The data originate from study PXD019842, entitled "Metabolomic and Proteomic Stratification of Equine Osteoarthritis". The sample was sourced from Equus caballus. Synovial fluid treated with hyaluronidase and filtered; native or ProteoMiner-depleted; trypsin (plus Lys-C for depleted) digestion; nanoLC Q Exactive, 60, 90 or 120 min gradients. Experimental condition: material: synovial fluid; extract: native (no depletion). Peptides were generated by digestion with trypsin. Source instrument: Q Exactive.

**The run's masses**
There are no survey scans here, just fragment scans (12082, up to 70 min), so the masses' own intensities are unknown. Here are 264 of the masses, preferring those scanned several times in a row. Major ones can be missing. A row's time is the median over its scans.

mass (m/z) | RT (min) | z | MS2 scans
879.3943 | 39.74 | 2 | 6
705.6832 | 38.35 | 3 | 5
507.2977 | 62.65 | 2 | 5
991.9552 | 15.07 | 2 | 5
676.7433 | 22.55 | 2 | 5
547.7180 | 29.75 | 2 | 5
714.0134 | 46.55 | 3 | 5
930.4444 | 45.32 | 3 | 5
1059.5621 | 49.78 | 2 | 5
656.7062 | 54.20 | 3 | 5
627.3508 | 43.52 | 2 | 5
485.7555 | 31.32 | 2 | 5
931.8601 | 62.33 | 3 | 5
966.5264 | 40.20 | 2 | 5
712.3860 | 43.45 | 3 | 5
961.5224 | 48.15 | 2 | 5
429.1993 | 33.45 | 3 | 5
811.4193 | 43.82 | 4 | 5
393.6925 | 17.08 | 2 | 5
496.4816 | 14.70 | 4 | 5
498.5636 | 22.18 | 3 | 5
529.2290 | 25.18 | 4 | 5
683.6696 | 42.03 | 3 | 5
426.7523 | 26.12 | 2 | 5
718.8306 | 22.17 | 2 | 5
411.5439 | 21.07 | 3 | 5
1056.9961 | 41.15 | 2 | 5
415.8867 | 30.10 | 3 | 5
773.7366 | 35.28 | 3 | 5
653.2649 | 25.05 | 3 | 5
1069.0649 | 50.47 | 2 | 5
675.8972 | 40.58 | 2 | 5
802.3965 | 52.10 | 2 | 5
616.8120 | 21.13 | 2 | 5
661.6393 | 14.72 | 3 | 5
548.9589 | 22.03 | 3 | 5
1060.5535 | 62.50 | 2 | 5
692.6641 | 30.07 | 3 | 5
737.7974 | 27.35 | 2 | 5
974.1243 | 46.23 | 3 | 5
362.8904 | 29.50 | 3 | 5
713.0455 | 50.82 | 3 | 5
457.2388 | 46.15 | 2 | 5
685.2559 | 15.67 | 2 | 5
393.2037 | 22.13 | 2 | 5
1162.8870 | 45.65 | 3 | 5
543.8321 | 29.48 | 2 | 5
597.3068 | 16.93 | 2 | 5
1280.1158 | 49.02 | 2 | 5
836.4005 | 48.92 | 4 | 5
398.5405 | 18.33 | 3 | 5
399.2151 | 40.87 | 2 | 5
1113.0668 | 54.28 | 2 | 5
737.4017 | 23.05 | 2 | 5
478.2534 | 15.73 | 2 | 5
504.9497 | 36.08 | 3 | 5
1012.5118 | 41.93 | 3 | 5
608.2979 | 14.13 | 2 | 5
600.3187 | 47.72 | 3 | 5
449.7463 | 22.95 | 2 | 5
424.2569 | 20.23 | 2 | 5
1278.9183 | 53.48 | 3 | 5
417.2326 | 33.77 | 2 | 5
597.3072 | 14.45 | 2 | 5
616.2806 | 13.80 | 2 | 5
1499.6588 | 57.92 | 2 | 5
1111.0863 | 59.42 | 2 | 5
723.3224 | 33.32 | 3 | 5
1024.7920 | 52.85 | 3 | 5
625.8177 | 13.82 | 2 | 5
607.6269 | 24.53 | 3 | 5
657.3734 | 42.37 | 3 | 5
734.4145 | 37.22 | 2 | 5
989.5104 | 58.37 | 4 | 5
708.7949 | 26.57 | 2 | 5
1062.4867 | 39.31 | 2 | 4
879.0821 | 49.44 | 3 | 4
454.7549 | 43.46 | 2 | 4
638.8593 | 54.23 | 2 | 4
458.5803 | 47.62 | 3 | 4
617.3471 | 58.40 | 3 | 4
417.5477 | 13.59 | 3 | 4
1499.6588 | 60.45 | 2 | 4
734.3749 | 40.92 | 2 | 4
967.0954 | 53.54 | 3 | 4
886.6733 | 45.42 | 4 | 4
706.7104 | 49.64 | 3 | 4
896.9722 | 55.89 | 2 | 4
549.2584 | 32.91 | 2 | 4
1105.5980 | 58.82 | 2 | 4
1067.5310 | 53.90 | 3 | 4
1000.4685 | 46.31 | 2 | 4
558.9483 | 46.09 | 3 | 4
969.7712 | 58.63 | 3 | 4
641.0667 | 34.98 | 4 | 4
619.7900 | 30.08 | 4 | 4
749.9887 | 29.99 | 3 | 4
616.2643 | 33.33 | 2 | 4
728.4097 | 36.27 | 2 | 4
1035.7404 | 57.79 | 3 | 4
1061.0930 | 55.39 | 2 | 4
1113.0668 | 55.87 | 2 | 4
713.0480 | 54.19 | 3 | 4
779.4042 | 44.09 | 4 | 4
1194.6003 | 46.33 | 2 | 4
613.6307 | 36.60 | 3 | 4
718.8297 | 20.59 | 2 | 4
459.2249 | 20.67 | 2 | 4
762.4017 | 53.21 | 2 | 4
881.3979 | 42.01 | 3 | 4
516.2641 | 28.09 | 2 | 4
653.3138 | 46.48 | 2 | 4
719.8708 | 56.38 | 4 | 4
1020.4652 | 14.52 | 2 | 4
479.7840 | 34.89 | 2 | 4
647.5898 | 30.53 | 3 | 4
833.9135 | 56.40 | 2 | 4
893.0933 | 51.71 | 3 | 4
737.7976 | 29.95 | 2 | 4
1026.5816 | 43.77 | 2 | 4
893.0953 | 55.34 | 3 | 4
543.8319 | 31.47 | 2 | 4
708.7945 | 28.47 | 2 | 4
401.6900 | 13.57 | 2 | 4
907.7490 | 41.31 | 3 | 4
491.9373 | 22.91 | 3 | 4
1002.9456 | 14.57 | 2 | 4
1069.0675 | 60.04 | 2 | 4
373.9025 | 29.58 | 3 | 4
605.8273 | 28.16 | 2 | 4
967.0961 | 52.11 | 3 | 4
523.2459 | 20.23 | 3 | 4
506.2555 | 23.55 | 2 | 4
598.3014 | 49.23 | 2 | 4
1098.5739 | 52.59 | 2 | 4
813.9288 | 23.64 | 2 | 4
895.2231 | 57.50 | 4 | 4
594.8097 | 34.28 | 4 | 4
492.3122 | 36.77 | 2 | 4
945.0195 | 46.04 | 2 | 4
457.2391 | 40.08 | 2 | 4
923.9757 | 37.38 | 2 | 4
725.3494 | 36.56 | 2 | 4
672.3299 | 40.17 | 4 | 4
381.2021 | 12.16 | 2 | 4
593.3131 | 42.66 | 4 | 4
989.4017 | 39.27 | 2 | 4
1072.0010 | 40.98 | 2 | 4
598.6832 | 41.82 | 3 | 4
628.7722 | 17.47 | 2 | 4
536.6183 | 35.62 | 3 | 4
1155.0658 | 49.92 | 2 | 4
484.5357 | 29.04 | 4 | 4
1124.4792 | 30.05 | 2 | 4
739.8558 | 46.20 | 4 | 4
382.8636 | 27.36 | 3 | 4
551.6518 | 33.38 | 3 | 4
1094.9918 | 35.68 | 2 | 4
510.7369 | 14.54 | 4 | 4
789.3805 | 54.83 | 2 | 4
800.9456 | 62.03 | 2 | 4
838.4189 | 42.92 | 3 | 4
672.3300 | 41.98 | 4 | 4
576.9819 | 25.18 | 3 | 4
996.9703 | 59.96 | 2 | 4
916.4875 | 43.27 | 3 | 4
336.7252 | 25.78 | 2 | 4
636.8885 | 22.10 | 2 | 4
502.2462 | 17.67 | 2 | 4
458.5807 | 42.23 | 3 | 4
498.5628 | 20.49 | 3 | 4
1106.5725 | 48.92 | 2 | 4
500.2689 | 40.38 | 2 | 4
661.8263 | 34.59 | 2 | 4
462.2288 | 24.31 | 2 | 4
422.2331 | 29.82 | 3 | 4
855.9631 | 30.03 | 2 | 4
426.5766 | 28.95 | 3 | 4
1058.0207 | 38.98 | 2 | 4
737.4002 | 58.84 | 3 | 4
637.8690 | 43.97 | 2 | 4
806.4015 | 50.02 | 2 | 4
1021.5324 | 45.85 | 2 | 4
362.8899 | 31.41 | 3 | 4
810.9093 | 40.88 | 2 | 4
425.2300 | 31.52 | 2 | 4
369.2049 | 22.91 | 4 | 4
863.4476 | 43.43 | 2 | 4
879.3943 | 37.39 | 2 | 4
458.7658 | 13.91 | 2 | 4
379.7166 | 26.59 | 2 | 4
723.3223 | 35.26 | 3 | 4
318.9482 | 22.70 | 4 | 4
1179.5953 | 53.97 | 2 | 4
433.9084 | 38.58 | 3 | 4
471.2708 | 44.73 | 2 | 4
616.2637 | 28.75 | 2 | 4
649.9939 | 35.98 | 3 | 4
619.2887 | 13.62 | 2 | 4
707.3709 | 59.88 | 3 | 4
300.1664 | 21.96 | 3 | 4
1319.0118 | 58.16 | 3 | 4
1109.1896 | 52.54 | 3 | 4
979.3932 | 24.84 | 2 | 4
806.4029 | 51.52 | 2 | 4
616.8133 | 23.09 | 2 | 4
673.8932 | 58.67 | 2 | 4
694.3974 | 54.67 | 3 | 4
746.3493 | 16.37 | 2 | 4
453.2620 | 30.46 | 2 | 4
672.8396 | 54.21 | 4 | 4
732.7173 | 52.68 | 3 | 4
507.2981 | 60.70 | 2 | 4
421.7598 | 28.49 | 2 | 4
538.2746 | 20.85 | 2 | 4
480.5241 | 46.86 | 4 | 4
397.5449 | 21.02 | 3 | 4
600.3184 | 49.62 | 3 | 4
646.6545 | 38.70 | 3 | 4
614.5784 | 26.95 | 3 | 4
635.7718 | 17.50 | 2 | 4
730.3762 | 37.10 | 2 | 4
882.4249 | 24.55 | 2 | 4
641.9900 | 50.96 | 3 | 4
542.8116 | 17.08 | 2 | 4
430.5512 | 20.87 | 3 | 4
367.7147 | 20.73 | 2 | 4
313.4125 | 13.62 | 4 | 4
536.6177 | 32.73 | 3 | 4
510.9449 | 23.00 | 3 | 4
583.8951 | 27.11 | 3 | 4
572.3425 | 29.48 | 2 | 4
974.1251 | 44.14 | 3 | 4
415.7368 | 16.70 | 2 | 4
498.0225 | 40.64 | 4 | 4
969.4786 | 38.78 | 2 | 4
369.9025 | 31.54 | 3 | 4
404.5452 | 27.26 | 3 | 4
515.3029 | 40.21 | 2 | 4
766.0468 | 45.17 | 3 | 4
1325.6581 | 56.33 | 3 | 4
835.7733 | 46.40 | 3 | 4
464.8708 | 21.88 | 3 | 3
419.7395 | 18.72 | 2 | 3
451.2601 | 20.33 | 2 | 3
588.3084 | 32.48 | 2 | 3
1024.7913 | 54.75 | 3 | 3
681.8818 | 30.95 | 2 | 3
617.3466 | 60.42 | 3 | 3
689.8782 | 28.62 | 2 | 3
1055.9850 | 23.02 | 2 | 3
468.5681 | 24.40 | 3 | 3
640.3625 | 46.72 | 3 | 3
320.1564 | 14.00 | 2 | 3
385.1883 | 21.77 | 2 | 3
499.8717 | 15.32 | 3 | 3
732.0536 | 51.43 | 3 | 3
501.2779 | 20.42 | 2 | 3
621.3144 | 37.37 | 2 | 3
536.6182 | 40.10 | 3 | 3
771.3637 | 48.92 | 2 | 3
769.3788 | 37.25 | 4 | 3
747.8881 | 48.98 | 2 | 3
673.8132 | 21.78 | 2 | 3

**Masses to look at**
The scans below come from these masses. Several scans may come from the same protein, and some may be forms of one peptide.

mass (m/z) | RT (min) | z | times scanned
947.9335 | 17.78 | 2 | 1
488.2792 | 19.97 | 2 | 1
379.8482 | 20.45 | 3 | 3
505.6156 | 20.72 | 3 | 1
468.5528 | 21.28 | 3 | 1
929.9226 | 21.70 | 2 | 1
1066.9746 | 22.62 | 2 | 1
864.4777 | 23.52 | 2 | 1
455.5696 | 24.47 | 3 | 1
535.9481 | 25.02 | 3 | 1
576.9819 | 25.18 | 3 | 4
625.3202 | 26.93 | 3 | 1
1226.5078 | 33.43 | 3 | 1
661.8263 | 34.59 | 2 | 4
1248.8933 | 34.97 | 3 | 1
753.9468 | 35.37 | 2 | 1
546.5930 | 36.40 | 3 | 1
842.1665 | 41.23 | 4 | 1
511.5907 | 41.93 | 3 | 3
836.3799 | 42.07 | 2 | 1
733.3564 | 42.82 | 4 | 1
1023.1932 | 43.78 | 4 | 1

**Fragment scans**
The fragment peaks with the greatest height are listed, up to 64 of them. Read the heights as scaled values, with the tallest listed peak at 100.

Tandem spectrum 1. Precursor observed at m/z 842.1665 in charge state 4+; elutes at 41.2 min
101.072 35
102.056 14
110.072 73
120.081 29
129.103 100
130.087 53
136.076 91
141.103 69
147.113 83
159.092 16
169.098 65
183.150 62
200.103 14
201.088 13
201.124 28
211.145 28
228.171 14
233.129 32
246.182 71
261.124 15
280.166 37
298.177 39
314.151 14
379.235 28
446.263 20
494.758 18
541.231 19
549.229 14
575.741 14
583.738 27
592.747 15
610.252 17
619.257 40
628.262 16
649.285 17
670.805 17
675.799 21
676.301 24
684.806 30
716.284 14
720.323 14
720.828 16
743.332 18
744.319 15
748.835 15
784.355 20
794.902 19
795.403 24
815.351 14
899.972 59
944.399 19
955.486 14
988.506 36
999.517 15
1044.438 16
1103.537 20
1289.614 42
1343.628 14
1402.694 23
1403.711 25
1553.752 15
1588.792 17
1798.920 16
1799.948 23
Interpreted peaks:
147.113 → y1+
246.182 → y2+
446.263 → y4+
988.506 → y8+
494.758 → y8++
1103.537 → y9+
1289.614 → y10+
1402.694 → y11+
1588.792 → y13+
794.902 → y13++
899.972 → y15++
999.517 → y17++
169.098 → b2+
716.284 → b6+
815.351 → b7+
944.399 → b8+
541.231 → b9++
628.262 → b11++
684.806 → b12++
720.323 → b13++
784.355 → b14++
129.103 → y1-H2O+
130.087 → y1-NH3+
228.171 → y2-H2O+
955.486 → y16-NH3++
314.151 → b3-H2O+
575.741 → b10-H2O++
619.257 → b11-H2O++
675.799 → b12-H2O++
141.103 → a2+
183.150 → PL-CO internal
200.103 → AQ internal
201.088 → EA internal
201.124 → SL internal
211.145 → PL internal
233.129 → PY-CO internal
261.124 → PY internal
280.166 → PLS-H2O internal
298.177 → PLS internal
744.319 → PYSC[Carbamidomethyl]HV internal
101.072 → imm. Q
102.056 → imm. E
110.072 → imm. H
136.076 → imm. Y
159.092 → imm. W
676.301 → b12-H2O++ 13C
720.828 → b13++ 13C
795.403 → y13++ 13C
Rank 1: APYSC[Carbamidomethyl]HVEHSSLAQPLSVLWDERQEAEVK (near certain, 99%)
From: Zinc-alpha-2-glycoprotein (AZGP1, A0A3Q2I8Y6)

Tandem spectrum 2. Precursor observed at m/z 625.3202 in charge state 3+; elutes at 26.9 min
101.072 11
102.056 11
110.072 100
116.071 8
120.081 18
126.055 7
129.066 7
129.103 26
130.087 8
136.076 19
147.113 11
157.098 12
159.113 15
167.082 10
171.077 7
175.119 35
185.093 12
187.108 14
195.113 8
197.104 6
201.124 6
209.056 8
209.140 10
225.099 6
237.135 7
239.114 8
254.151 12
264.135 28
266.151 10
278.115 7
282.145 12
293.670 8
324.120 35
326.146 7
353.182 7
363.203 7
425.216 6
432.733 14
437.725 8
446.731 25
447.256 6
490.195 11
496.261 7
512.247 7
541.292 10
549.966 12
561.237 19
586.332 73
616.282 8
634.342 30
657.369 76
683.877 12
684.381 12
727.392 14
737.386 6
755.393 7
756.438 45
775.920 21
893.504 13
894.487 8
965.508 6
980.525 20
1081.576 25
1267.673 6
Interpreted peaks:
175.119 → y1+
586.332 → y5+
293.670 → y5++
657.369 → y6+
756.438 → y7+
893.504 → y8+
447.256 → y8++
980.525 → y9+
1081.576 → y10+
541.292 → y10++
1267.673 → y12+
634.342 → y12++
683.877 → y13++
727.392 → y14++
775.920 → y15++
549.966 → y16+++
324.120 → b3+
209.056 → b2-H2O+
490.195 → b5-H2O+
157.098 → PS-CO internal
159.113 → SV-CO internal
167.082 → PS-H2O internal
185.093 → PS internal
187.108 → SV internal
195.113 → PP internal
197.104 → SH-CO internal
201.124 → VT internal
209.140 → HV-CO internal
225.099 → SH internal
237.135 → HV internal
264.135 → PPS-H2O internal
282.145 → PPS internal
326.146 → TSH internal
425.216 → VTSH internal
101.072 → imm. Q
102.056 → imm. E
110.072 → imm. H
684.381 → y13++ 13C
Rank 1: [Gln->pyro-Glu]-QDPPSVSVTSHVAPGKER (near certain, 99%)
From: Zinc-alpha-2-glycoprotein (AZGP1, A0A3Q2I8Y6)

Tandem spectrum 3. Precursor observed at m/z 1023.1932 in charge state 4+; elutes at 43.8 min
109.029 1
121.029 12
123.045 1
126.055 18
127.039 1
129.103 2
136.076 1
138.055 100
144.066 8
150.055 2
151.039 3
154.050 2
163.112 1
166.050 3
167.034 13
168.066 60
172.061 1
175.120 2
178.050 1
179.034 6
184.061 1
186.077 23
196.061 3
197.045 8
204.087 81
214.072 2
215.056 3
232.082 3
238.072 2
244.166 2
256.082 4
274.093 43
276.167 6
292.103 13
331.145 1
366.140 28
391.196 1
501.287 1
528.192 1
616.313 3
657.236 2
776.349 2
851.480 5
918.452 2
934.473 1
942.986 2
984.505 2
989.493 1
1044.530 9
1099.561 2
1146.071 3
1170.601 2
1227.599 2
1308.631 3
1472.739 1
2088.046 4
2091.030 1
Interpreted peaks:
175.120 → y1+
276.167 → y2+
391.196 → y3+
501.287 → b4+
616.313 → b5+
776.349 → b6+
1099.561 → b9+
1170.601 → b10+
138.055 → HexNAc fragment oxonium
144.066 → HexNAc fragment oxonium
168.066 → HexNAc-2H2O oxonium
186.077 → HexNAc-H2O oxonium
204.087 → HexNAc oxonium
274.093 → NeuAc-H2O oxonium
292.103 → NeuAc oxonium
366.140 → HexHexNAc oxonium
528.192 → Hex2HexNAc oxonium
657.236 → HexHexNAcNeuAc oxonium
942.986 → Y0++
1044.530 → Y1++
1146.071 → Y2++
2088.046 → Y1+
Rank 1: KVC[Carbamidomethyl]LDC[Carbamidomethyl]PLLAPLN[Glycan:HexNAc4Hex5NeuAc2]DTR (very likely, 90%)
From: Alpha-2-HS-glycoprotein (AHSG, A0A5F5Q0V8)

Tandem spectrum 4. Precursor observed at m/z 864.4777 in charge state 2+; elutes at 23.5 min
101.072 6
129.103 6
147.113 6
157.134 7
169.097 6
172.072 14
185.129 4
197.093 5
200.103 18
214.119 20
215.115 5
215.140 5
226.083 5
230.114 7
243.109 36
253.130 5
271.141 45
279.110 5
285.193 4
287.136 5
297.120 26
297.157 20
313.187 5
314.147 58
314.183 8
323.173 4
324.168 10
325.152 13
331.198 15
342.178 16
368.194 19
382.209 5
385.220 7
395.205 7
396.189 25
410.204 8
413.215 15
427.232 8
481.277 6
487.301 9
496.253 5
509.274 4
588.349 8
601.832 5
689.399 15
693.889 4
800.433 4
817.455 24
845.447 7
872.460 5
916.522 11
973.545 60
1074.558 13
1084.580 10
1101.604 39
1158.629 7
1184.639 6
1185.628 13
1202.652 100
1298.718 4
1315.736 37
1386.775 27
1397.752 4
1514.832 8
Interpreted peaks:
147.113 → y1+
331.198 → y3+
487.301 → y4+
588.349 → y5+
689.399 → y6+
817.455 → y7+
916.522 → y8+
973.545 → y9+
1101.604 → y10+
1202.652 → y11+
601.832 → y11++
1315.736 → y12+
1386.775 → y13+
693.889 → y13++
1514.832 → y15+
214.119 → b2+
271.141 → b3+
342.178 → b4+
413.215 → b5+
1397.752 → b14+
129.103 → y1-H2O+
313.187 → y3-H2O+
800.433 → y7-NH3+
1084.580 → y10-NH3+
1184.639 → y11-H2O+
1185.628 → y11-NH3+
1298.718 → y12-NH3+
197.093 → b2-NH3+
253.130 → b3-H2O+
324.168 → b4-H2O+
325.152 → b4-NH3+
395.205 → b5-H2O+
396.189 → b5-NH3+
509.274 → b6-NH3+
314.183 → a4+
385.220 → a5+
157.134 → AI-CO internal
172.072 → NG internal
185.129 → AI internal
200.103 → GAA internal
215.140 → IT internal
230.114 → TQ internal
243.109 → NGA internal
287.136 → TQG internal
314.147 → NGAA internal
101.072 → imm. Q
Rank 1: VNGAAITQGVQTTRPSK (very likely, 95%)
From: Immmunoglobulin lambda light chain variable region (IGL, A0A0A1E487)

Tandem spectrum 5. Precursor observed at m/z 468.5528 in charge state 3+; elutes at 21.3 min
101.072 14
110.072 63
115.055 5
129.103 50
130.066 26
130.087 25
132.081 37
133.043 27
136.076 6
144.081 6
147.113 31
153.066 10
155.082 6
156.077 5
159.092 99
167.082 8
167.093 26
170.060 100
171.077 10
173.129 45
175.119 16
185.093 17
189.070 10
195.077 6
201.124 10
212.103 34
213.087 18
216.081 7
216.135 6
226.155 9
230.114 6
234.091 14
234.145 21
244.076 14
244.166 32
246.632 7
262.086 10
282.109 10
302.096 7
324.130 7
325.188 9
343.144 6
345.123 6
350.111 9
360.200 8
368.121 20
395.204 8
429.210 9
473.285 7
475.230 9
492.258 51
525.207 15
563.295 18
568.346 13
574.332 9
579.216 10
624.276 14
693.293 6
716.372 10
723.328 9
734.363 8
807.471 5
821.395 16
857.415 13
Interpreted peaks:
147.113 → y1+
234.145 → y2+
857.415 → y7+
429.210 → y7++
129.103 → y1-H2O+
130.087 → y1-NH3+
216.135 → y2-H2O+
525.207 → SNH[Carbamidomethyl]E internal
110.072 → imm. H
133.043 → imm. C(cam)
159.092 → imm. W
Rank 1: WC[Carbamidomethyl]TVSNH[Carbamidomethyl]EVSK (long shot, 30%); or WC[Carbamidomethyl]TVSNHE[Carbamidomethyl]VSK (long shot, 10%)
These differ only in where the modification sits.
From: Serotransferrin (TF, P27425), if the peptide is right

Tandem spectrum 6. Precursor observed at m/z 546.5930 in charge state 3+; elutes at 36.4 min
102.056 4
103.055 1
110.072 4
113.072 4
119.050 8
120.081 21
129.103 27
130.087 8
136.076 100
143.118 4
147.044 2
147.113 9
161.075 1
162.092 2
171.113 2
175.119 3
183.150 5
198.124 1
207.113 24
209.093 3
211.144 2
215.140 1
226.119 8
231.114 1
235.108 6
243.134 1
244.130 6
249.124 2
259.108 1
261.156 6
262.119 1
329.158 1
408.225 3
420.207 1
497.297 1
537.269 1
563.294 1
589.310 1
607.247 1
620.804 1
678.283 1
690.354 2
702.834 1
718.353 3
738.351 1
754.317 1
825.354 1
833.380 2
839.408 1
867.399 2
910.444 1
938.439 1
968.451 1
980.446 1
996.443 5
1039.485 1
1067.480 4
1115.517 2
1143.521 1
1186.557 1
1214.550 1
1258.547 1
Interpreted peaks:
147.113 → y1+
261.156 → y2+
408.225 → y3+
537.269 → y4+
563.294 → y9++
620.804 → y10++
235.108 → b2+
129.103 → y1-H2O+
130.087 → y1-NH3+
244.130 → y2-NH3+
207.113 → a2+
215.140 → IE-CO internal
243.134 → IE internal
262.119 → FN internal
329.158 → DGR internal
102.056 → imm. E
120.081 → imm. F
136.076 → imm. Y
Rank 1: YAYDGRDFIEFNK (near certain, 99%)
From: Zinc-alpha-2-glycoprotein (AZGP1, A0A3Q2I8Y6)

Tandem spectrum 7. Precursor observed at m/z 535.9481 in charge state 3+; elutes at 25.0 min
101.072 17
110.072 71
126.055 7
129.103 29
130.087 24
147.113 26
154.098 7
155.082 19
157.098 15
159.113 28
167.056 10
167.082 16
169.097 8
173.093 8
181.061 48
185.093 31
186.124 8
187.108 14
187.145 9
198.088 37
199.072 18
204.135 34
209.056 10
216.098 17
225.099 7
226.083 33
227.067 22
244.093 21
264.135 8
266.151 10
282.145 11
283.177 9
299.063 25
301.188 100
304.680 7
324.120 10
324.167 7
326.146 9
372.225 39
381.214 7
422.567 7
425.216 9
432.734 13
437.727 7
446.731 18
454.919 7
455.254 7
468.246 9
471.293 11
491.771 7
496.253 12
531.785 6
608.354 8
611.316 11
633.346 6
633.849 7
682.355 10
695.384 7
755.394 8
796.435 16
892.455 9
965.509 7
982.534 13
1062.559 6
Interpreted peaks:
147.113 → y1+
204.135 → y2+
301.188 → y3+
372.225 → y4+
471.293 → y5+
608.354 → y6+
304.680 → y6++
695.384 → y7+
796.435 → y8+
982.534 → y10+
491.771 → y10++
633.346 → y13++
422.567 → y13+++
454.919 → y14+++
244.093 → b2+
129.103 → y1-H2O+
130.087 → y1-NH3+
186.124 → y2-H2O+
187.108 → y2-NH3+
283.177 → y3-H2O+
965.509 → y10-NH3+
226.083 → b2-H2O+
227.067 → b2-NH3+
324.120 → b3-NH3+
101.072 → a1+
216.098 → a2+
155.082 → PG internal
157.098 → PS-CO internal
167.082 → PS-H2O internal
169.097 → AP internal
185.093 → PS internal
225.099 → SH internal
264.135 → PPS-H2O internal
282.145 → PPS internal
324.167 → SHV internal
326.146 → TSH internal
381.214 → PPSV internal
425.216 → VTSH internal
468.246 → PPSVS internal
110.072 → imm. H
455.254 → y14+++ 13C
633.849 → y13++ 13C
Rank 1: QDPPSVSVTSHVAPGK (near certain, 99%)
From: Zinc-alpha-2-glycoprotein (AZGP1, A0A3Q2I8Y6)

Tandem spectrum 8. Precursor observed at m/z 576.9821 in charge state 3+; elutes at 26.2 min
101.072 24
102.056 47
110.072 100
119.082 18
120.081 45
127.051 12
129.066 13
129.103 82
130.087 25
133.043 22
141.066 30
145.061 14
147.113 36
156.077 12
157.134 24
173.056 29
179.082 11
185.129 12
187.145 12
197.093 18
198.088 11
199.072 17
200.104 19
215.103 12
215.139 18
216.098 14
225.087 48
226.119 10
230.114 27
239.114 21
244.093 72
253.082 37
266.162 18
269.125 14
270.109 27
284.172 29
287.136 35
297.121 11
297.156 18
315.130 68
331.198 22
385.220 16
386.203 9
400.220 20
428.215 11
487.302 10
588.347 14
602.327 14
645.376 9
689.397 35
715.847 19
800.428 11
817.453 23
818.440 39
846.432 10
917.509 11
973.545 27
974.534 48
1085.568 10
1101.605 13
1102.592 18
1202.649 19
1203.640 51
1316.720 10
Compared with scan 4, this peptide measures about 0.98 Da heavier. Recurring here: scan 4's y1+, y3+, y4+, y5+ and y6+. Moved by the same mass: scan 4's y7+ to 818.440, y8+ to 917.509, y9+ to 974.534, y10+ to 1102.592, y11+ to 1203.640.
Interpreted peaks:
147.113 → y1+
331.198 → y3+
487.302 → y4+
588.347 → y5+
689.397 → y6+
818.440 → y7+
917.509 → y8+
974.534 → y9+
1102.592 → y10+
1203.640 → y11+
602.327 → y11++
1316.720 → y12+
129.103 → y1-H2O+
130.087 → y1-NH3+
800.428 → y7-H2O+
1085.568 → y10-NH3+
197.093 → b2-NH3+
200.104 → GAA internal
269.125 → TQG-H2O internal
287.136 → TQG internal
386.203 → TQGV internal
400.220 → ITQG internal
101.072 → imm. Q
Rank 1: VNGAAITQGVQ[Deamidated]TTRPSK (near certain, 98%)
From: Immmunoglobulin lambda light chain variable region (IGL, A0A0A1E487)

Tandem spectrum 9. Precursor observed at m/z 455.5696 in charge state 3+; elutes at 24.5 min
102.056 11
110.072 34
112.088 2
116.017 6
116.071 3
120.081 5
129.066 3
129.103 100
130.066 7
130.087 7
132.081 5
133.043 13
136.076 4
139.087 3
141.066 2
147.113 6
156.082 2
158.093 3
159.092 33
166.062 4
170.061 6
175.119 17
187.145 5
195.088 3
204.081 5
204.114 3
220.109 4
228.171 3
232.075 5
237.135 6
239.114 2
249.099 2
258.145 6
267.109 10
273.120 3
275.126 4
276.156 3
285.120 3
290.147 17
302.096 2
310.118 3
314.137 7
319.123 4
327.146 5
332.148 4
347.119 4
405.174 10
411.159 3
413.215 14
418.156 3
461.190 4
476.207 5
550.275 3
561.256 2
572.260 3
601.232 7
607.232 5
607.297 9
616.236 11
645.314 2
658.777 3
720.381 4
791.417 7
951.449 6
Interpreted peaks:
147.113 → y1+
276.156 → y2+
413.215 → y3+
550.275 → y4+
607.297 → y5+
720.381 → y6+
791.417 → y7+
951.449 → y8+
228.171 → b2+
645.314 → b5+
129.103 → y1-H2O+
130.087 → y1-NH3+
258.145 → y2-H2O+
332.148 → GHH internal
418.156 → WC[Carbamidomethyl]A internal
461.190 → GHHE internal
102.056 → imm. E
110.072 → imm. H
133.043 → imm. C(cam)
159.092 → imm. W
Rank 1: VKWC[Carbamidomethyl]AIGHHEK (near certain, 99%)
From: Serotransferrin (TF, P27425)

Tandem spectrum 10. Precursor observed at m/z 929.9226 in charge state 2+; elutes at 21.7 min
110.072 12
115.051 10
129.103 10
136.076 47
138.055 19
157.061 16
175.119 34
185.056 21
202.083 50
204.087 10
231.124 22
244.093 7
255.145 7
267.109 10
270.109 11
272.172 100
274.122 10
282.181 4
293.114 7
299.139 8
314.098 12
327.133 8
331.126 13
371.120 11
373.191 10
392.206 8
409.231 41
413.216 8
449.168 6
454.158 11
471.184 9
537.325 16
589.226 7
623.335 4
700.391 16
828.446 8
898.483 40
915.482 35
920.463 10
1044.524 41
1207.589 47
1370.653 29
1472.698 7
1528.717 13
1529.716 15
Interpreted peaks:
175.119 → y1+
272.172 → y2+
409.231 → y3+
537.325 → y4+
700.391 → y5+
828.446 → y6+
915.482 → y7+
1044.524 → y8+
1207.589 → y9+
1370.653 → y10+
1528.717 → y12+
202.083 → b2+
331.126 → b3+
255.145 → y2-NH3+
392.206 → y3-NH3+
185.056 → b2-NH3+
314.098 → b3-NH3+
371.120 → b4-NH3+
471.184 → b5-H2O+
244.093 → NE internal
293.114 → YE internal
299.139 → YY-CO internal
327.133 → YY internal
110.072 → imm. H
136.076 → imm. Y
1529.716 → y12+ 13C
Rank 1: SNEGTYYESQYKHPR (near certain, 99%)
From: Ceruloplasmin (CP, F6PQ46)

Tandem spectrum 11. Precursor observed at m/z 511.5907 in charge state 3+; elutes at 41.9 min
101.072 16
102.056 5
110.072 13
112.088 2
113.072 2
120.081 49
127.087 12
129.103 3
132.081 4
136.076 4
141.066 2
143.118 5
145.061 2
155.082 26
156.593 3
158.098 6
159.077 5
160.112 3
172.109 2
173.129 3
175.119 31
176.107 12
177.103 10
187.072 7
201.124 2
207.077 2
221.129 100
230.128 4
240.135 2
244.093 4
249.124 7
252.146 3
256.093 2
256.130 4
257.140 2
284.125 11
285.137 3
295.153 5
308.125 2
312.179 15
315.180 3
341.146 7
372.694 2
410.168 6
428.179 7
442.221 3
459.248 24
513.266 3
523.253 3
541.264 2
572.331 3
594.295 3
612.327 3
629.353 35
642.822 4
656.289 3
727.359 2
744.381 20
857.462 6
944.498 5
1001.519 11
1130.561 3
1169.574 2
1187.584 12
Interpreted peaks:
175.119 → y1+
312.179 → y2+
156.593 → y2++
459.248 → y3+
230.128 → y3++
572.331 → y4+
629.353 → y5+
315.180 → y5++
744.381 → y6+
372.694 → y6++
857.462 → y7+
944.498 → y8+
1001.519 → y9+
1130.561 → y10+
1187.584 → y11+
594.295 → y11++
642.822 → y12++
249.124 → b2+
295.153 → y2-NH3+
442.221 → y3-NH3+
612.327 → y5-NH3+
727.359 → y6-NH3+
1169.574 → y11-H2O+
221.129 → a2+
127.087 → PG-CO internal
145.061 → GS internal
155.082 → PG internal
159.077 → GE-CO internal
173.129 → SL-CO internal
187.072 → GE internal
201.124 → SL internal
244.093 → GEG internal
257.140 → FH-CO internal
284.125 → PGE internal
285.137 → FH internal
341.146 → PGEG internal
428.179 → PGEGS internal
541.264 → PGEGSL internal
102.056 → imm. E
110.072 → imm. H
112.088 → imm. R-NH3
120.081 → imm. F
Rank 1: TFPGEGSLDGLFHR (near certain, 99%)
From: Fibrinogen alpha chain (FGA, A0A3Q2HTG2)

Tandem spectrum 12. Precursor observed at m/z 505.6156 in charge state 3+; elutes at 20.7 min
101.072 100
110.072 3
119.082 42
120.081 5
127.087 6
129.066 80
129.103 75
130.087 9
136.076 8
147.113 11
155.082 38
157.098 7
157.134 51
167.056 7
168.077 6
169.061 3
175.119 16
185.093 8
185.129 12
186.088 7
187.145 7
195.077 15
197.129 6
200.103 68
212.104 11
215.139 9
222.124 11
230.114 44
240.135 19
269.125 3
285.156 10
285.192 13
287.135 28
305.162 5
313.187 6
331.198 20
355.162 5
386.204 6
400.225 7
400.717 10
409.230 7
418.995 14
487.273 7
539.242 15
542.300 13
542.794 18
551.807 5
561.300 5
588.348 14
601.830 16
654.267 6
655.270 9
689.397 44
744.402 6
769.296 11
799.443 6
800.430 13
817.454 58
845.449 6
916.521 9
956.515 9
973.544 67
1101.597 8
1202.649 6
Compared with scan 4, this peptide measures about 213.12 Da lighter. The peaks in common include scan 4's y5+, y6+, y7+, y8+, y9+, y10+, y11+ and y11++. Moved by the same mass: scan 4's b4+ to 129.066 (b2+ here), b5+ to 200.103 (b3+ here).
Interpreted peaks:
147.113 → y1+
331.198 → y3+
588.348 → y5+
689.397 → y6+
817.454 → y7+
409.230 → y7++
916.521 → y8+
973.544 → y9+
487.273 → y9++
1101.597 → y10+
1202.649 → y11+
601.830 → y11++
129.066 → b2+
200.103 → b3+
313.187 → b4+
129.103 → y1-H2O+
130.087 → y1-NH3+
157.098 → y3-H2O++
799.443 → y7-H2O+
800.430 → y7-NH3+
400.225 → y7-H2O++
400.717 → y7-NH3++
956.515 → y9-NH3+
542.794 → y10-NH3++
101.072 → a2+
285.192 → a4+
157.134 → AI-CO internal
185.093 → PS internal
185.129 → AI internal
186.088 → QG internal
187.145 → IT-CO internal
197.129 → IT-H2O internal
212.104 → TQ-H2O internal
215.139 → IT internal
230.114 → TQ internal
269.125 → TQG-H2O internal
285.156 → QGV internal
287.135 → TQG internal
386.204 → TQGV internal
Rank 1: GAAITQGVQTTRPSK (near certain, 99%)
From: Immmunoglobulin lambda light chain variable region (IGL, A0A0A1E487)

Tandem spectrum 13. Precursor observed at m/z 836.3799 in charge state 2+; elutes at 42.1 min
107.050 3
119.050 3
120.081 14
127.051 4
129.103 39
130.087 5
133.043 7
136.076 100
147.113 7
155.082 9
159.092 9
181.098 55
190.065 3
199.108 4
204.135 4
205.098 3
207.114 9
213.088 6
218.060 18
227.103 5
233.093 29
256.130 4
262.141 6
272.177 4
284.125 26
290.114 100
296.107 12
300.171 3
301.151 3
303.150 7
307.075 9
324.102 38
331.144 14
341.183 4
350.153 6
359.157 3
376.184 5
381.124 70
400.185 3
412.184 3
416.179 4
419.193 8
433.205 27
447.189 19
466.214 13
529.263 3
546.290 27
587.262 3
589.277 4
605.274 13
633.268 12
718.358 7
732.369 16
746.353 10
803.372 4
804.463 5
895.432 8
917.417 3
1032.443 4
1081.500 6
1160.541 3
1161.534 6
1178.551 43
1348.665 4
Interpreted peaks:
147.113 → y1+
262.141 → y2+
376.184 → y3+
433.205 → y4+
546.290 → y5+
732.369 → y6+
895.432 → y7+
1081.500 → y9+
1178.551 → y10+
1348.665 → y12+
324.102 → b2+
381.124 → b3+
129.103 → y1-H2O+
130.087 → y1-NH3+
359.157 → y3-NH3+
416.179 → y4-NH3+
529.263 → y5-NH3+
1160.541 → y10-H2O+
1161.534 → y10-NH3+
296.107 → a2+
155.082 → PG internal
190.065 → C[Carbamidomethyl]G-CO internal
218.060 → C[Carbamidomethyl]G internal
272.177 → WL-CO internal
284.125 → PGE internal
300.171 → WL internal
331.144 → C[Carbamidomethyl]GL internal
350.153 → YW internal
400.185 → LGND internal
447.189 → PGEY internal
633.268 → PGEYW internal
746.353 → PGEYWL internal
133.043 → imm. C(cam)
136.076 → imm. Y
159.092 → imm. W
Rank 1: YC[Carbamidomethyl]GLPGEYWLGNDK (near certain, 99%)
From: Fibrinogen beta chain (FGB, F6PH38)

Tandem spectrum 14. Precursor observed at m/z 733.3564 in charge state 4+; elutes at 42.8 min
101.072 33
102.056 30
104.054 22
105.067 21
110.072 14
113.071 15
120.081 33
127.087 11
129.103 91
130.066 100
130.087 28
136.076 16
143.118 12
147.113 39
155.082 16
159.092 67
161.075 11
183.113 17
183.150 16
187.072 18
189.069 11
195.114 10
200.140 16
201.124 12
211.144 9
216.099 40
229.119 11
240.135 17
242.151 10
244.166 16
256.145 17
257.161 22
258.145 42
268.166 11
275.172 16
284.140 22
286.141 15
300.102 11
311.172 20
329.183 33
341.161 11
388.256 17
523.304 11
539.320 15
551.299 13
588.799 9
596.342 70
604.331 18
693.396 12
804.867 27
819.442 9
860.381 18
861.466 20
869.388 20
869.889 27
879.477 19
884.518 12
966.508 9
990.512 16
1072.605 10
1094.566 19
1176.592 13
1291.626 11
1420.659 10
Interpreted peaks:
147.113 → y1+
275.172 → y2+
388.256 → y3+
604.331 → y5+
861.466 → y7+
990.512 → y8+
1176.592 → y9+
588.799 → y9++
1291.626 → y10+
1420.659 → y11+
804.867 → y13++
869.388 → y14++
200.140 → b2+
329.183 → b3+
539.320 → b5+
596.342 → b6+
693.396 → b7+
879.477 → b8+
966.508 → b9+
1094.566 → b10+
129.103 → y1-H2O+
130.087 → y1-NH3+
257.161 → y2-H2O+
258.145 → y2-NH3+
860.381 → y14-H2O++
183.113 → b2-NH3+
311.172 → b3-H2O+
127.087 → GP-CO internal
155.082 → GP internal
161.075 → GM-CO internal
183.150 → PL-CO internal
187.072 → EG internal
189.069 → GM internal
201.124 → VE-CO internal
211.144 → PL internal
216.099 → SQ internal
229.119 → VE internal
242.151 → LQ internal
256.145 → PW-CO internal
268.166 → PLG internal
284.140 → PW internal
286.141 → VEG internal
341.161 → GPW internal
551.299 → PLGPW internal
101.072 → imm. Q
102.056 → imm. E
104.054 → imm. M
159.092 → imm. W
869.889 → y14++ 13C
Rank 1: KAEPLGPWSQVEGMEDWEKESELQK (near certain, 99%)
From: Zinc-alpha-2-glycoprotein (AZGP1, A0A3Q2I8Y6)

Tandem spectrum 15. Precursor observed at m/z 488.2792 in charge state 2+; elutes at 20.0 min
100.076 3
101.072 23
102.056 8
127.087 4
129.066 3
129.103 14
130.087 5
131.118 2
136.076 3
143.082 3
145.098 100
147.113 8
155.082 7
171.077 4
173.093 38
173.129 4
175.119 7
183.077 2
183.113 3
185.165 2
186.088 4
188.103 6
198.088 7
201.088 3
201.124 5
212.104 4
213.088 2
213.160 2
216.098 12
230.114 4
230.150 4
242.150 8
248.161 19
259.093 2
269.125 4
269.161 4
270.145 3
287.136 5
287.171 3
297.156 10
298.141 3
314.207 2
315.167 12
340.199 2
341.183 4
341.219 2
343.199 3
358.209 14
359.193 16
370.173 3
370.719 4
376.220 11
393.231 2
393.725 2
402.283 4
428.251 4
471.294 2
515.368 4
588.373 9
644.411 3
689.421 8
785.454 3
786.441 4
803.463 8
Interpreted peaks:
147.113 → y1+
248.161 → y2+
376.220 → y3+
588.373 → y5+
689.421 → y6+
803.463 → y7+
173.093 → b2+
287.136 → b3+
129.103 → y1-H2O+
130.087 → y1-NH3+
230.150 → y2-H2O+
358.209 → y3-H2O+
359.193 → y3-NH3+
471.294 → y4-H2O+
785.454 → y7-H2O+
786.441 → y7-NH3+
393.231 → y7-H2O++
393.725 → y7-NH3++
155.082 → b2-H2O+
269.125 → b3-H2O+
370.173 → b4-H2O+
145.098 → a2+
173.129 → TV-CO internal
183.113 → TV-H2O internal
185.165 → VI-CO internal
186.088 → AN internal
188.103 → NT-CO internal
198.088 → NT-H2O internal
201.124 → TV internal
212.104 → QT-H2O internal
213.160 → VI internal
216.098 → NT internal
230.114 → QT internal
242.150 → IQ internal
297.156 → NTV-H2O internal
314.207 → TVI internal
315.167 → NTV internal
341.219 → VIQ internal
343.199 → IQT internal
428.251 → NTVI internal
101.072 → imm. Q
Rank 1: TANTVIQTK (near certain, 99%)
From: Inter-alpha-trypsin inhibitor heavy chain 2 (ITIH2, F7DAF6)

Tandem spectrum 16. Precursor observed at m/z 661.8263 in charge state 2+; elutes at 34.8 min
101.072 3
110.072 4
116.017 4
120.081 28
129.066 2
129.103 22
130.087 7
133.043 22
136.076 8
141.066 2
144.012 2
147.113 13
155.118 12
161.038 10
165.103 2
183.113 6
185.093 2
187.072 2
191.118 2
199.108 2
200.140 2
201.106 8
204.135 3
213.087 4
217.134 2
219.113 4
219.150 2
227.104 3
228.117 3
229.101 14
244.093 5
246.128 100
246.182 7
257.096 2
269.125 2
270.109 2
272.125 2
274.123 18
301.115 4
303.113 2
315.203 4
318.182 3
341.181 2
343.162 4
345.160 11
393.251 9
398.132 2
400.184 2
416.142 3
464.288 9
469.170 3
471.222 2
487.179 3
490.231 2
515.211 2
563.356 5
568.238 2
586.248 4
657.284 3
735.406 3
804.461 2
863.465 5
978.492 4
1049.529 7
Interpreted peaks:
147.113 → y1+
246.182 → y2+
393.251 → y3+
464.288 → y4+
563.356 → y5+
735.406 → y7+
863.465 → y9+
978.492 → y10+
1049.529 → y11+
274.123 → b2+
345.160 → b3+
129.103 → y1-H2O+
130.087 → y1-NH3+
133.043 → a1+
246.128 → a2+
101.072 → GA-CO internal
129.066 → GA internal
187.072 → AD internal
191.118 → AF-CO internal
219.113 → AF internal
244.093 → ADG internal
272.125 → GDV internal
301.115 → DGAG internal
318.182 → VAF internal
343.162 → AGDV internal
120.081 → imm. F
Rank 1: C[Carbamidomethyl]LADGAGDVAFVK (near certain, 99%)
From: Serotransferrin (TF, P27425)

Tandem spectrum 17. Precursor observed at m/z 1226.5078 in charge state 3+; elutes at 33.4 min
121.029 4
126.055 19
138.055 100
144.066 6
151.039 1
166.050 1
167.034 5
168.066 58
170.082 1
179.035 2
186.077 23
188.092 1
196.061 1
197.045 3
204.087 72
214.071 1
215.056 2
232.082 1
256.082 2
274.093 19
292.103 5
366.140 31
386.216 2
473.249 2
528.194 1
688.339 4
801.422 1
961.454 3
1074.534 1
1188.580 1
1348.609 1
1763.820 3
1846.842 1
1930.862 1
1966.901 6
Interpreted peaks:
386.216 → y4+
473.249 → y5+
688.339 → y8+
801.422 → y9+
961.454 → y10+
1074.534 → y11+
1188.580 → y12+
1348.609 → y13+
138.055 → HexNAc fragment oxonium
144.066 → HexNAc fragment oxonium
168.066 → HexNAc-2H2O oxonium
186.077 → HexNAc-H2O oxonium
204.087 → HexNAc oxonium
274.093 → NeuAc-H2O oxonium
292.103 → NeuAc oxonium
366.140 → HexHexNAc oxonium
528.194 → Hex2HexNAc oxonium
1763.820 → Y0+
1966.901 → Y1+
Rank 1: NSTLC[Carbamidomethyl]NLC[Carbamidomethyl]IGSASGPGR + an N-glycan of composition HexNAc4Hex5NeuAc1 (+1913.677 Da) (site open) (very likely, 90%)
From: Serotransferrin (TF, P27425)

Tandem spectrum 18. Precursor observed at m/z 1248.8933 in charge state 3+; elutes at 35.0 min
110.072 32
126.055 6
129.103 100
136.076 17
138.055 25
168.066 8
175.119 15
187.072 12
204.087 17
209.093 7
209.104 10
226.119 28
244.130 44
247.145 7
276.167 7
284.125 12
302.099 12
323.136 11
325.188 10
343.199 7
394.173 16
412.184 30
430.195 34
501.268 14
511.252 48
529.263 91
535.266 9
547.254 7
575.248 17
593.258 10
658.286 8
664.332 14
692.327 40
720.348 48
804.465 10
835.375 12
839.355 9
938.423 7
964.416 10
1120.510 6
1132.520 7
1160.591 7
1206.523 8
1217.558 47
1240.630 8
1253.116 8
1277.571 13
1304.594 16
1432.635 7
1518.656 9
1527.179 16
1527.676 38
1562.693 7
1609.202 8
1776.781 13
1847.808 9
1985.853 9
Interpreted peaks:
175.119 → y1+
276.167 → y2+
535.266 → y4+
720.348 → y6+
835.375 → y7+
964.416 → y8+
1120.510 → y10+
1217.558 → y11+
1304.594 → y12+
1776.781 → y16+
1847.808 → y17+
1527.179 → y27++
187.072 → b2+
302.099 → b3+
430.195 → b4+
529.263 → b5+
692.327 → b6+
1518.656 → y27-NH3++
412.184 → b4-H2O+
511.252 → b5-H2O+
501.268 → a5+
664.332 → a6+
209.104 → HA internal
244.130 → DK internal
284.125 → PGE internal
343.199 → DKV internal
575.248 → PGEQY internal
110.072 → imm. H
136.076 → imm. Y
1527.676 → y27++ 13C
Rank 1: ADDKVYPGEQYTYVMHASQEQSPGVEDANC[Carbamidomethyl]VTR (near certain, 99%)
From: Ceruloplasmin (CP, F6PQ46)

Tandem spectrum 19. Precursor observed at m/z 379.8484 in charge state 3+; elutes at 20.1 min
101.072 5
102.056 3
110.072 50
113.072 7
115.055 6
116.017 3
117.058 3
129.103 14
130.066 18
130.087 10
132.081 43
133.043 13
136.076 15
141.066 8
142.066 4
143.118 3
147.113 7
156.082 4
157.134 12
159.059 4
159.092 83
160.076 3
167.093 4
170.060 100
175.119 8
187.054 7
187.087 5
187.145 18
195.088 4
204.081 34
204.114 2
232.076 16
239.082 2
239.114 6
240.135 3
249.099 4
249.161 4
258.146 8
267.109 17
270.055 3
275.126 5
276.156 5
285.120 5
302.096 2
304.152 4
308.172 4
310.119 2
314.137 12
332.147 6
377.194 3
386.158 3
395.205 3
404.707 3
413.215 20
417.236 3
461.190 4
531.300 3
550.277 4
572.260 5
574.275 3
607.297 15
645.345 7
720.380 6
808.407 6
Compared with scan 9, the neutral mass is about 227.16 Da lighter. Shared peaks include that scan's y1+, y2+, y3+, y4+, y5+ and y6+.
Interpreted peaks:
147.113 → y1+
276.156 → y2+
413.215 → y3+
550.277 → y4+
607.297 → y5+
304.152 → y5++
720.380 → y6+
129.103 → y1-H2O+
130.087 → y1-NH3+
258.146 → y2-H2O+
395.205 → y3-H2O+
308.172 → IGH internal
332.147 → GHH internal
461.190 → GHHE internal
102.056 → imm. E
110.072 → imm. H
133.043 → imm. C(cam)
159.092 → imm. W
Rank 1: WC[Carbamidomethyl]AIGHHEK (near certain, 99%)
From: Serotransferrin (TF, P27425)

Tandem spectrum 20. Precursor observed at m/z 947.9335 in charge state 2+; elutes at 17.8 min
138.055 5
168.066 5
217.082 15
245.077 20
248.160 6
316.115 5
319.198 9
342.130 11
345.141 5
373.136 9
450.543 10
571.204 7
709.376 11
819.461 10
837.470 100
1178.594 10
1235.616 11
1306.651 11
Interpreted peaks:
248.160 → y2+
319.198 → y3+
837.470 → y8+
1178.594 → y11+
1235.616 → y12+
1306.651 → y13+
245.077 → b2+
316.115 → b3+
373.136 → b4+
819.461 → y8-H2O+
571.204 → b6-H2O+
217.082 → a2+
345.141 → a4+
342.130 → PED internal
Rank 1: DEAGSEAGPEDPRGAHATK (near certain, 99%)
From: Fibrinogen alpha chain (FGA, A0A3Q2HTG2)

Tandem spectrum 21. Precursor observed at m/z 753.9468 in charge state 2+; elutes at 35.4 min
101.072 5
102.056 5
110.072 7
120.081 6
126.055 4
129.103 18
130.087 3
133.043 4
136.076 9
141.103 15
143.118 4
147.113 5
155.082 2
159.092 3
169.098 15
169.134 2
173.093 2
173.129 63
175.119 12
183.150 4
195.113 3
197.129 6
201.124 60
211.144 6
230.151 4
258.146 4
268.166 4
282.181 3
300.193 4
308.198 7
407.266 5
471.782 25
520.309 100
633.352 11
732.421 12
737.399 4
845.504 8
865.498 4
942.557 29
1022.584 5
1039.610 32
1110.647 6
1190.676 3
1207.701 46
Interpreted peaks:
175.119 → y1+
633.352 → y5+
732.421 → y6+
845.504 → y7+
942.557 → y8+
471.782 → y8++
1039.610 → y9+
520.309 → y9++
1110.647 → y10+
1207.701 → y11+
201.124 → b2+
300.193 → b3+
1022.584 → y9-NH3+
1190.676 → y11-NH3+
282.181 → b3-H2O+
173.129 → a2+
141.103 → PA-CO internal
169.098 → PA internal
169.134 → VP-CO internal
183.150 → PL-CO internal
195.113 → PP internal
197.129 → VP internal
211.144 → PL internal
268.166 → VPA internal
308.198 → PPL internal
407.266 → PPLV internal
133.043 → imm. C(cam)
Rank 1: SIVPAPPLVAC[Carbamidomethyl]VKR (near certain, 99%)
From: Serotransferrin (TF, P27425)

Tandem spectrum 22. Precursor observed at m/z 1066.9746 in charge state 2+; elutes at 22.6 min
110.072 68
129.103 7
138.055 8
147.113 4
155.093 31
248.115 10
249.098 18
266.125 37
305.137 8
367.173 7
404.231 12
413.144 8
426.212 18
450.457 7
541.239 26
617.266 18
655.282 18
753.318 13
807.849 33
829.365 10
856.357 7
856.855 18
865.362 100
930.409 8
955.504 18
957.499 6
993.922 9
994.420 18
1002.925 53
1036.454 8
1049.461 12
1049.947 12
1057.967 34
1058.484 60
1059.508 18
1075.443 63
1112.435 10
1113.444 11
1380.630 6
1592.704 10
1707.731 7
Interpreted peaks:
147.113 → y1+
404.231 → y3+
541.239 → y4+
753.318 → y6+
266.125 → b2+
367.173 → b3+
1380.630 → b12+
1592.704 → b14+
865.362 → b15++
993.922 → b17++
129.103 → y1-H2O+
248.115 → b2-H2O+
249.098 → b2-NH3+
856.357 → b15-H2O++
856.855 → b15-NH3++
1057.967 → precursor-H2O++
110.072 → imm. H
994.420 → b17++ 13C
Rank 1: HQTVEQNTDGRNPDDWAK plus a sodium ion in place of a proton (+21.982 Da), site not determined (toss-up, 40%)
From: Serotransferrin (TF, P27425), if the peptide is right

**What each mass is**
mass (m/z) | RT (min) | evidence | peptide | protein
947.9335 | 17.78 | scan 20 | DEAGSEAGPEDPRGAHATK | FGA
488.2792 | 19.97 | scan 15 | TANTVIQTK | ITIH2
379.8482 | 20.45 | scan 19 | WC[Carbamidomethyl]AIGHHEK | TF
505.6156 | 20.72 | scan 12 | GAAITQGVQTTRPSK | IGL
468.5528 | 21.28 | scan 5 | WC[Carbamidomethyl]TVSNH[Carbamidomethyl]EVSK (only a guess) | TF, if the peptide is right
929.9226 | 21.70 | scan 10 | SNEGTYYESQYKHPR | Ceruloplasmin (F6PQ46)
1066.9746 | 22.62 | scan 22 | HQTVEQNTDGRNPDDWAK and a sodium ion in place of a proton (+21.982 Da), position not fixed by the fragments (only a guess) | TF, if the peptide is right
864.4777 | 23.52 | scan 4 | VNGAAITQGVQTTRPSK | IGL
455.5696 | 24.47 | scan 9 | VKWC[Carbamidomethyl]AIGHHEK | TF
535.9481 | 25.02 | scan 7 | QDPPSVSVTSHVAPGK | AZGP1
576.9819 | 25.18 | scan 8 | VNGAAITQGVQ[Deamidated]TTRPSK | IGL
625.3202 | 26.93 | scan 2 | [Gln->pyro-Glu]-QDPPSVSVTSHVAPGKER | AZGP1
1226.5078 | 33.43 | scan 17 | NSTLC[Carbamidomethyl]NLC[Carbamidomethyl]IGSASGPGR and an N-glycan of composition HexNAc4Hex5NeuAc1 (+1913.677 Da), position not fixed by the fragments | TF
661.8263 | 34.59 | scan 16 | C[Carbamidomethyl]LADGAGDVAFVK | TF
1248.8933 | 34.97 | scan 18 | ADDKVYPGEQYTYVMHASQEQSPGVEDANC[Carbamidomethyl]VTR | Ceruloplasmin (F6PQ46)
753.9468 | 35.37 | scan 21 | SIVPAPPLVAC[Carbamidomethyl]VKR | TF
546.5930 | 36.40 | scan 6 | YAYDGRDFIEFNK | AZGP1
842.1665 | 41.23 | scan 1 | APYSC[Carbamidomethyl]HVEHSSLAQPLSVLWDERQEAEVK | AZGP1
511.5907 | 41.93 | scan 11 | TFPGEGSLDGLFHR | FGA
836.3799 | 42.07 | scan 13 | YC[Carbamidomethyl]GLPGEYWLGNDK | FGB
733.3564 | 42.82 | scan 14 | KAEPLGPWSQVEGMEDWEKESELQK | AZGP1
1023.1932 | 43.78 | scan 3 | KVC[Carbamidomethyl]LDC[Carbamidomethyl]PLLAPLN[Glycan:HexNAc4Hex5NeuAc2]DTR | AHSG

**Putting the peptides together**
- Scans 1, 2, 6, 7 and 14: 5 peptides of Zinc-alpha-2-glycoprotein (AZGP1, A0A3Q2I8Y6). These scans cover residues 92-116, 162-174, 229-246 and 301-329 of its 337 residues.
- Scans 4, 8 and 12: 2 peptides of Immmunoglobulin lambda light chain variable region (IGL, A0A0A1E487). These scans cover residues 175-191 of its 226 residues.
- Scans 9, 16, 17, 19 and 21: 5 peptides of Serotransferrin (TF, P27425). These scans cover residues 45-58, 215-227, 363-373 and 515-531 of its 706 residues. Scans 5 and 22 may belong here too.
- Scans 10 and 18: 2 peptides of Ceruloplasmin (CP, F6PQ46). These scans cover residues 144-176 and 484-498 of its 1066 residues.
- Scans 11 and 20: 2 peptides of Fibrinogen alpha chain (FGA, A0A3Q2HTG2). These scans cover residues 608-621 and 691-709 of its 733 residues.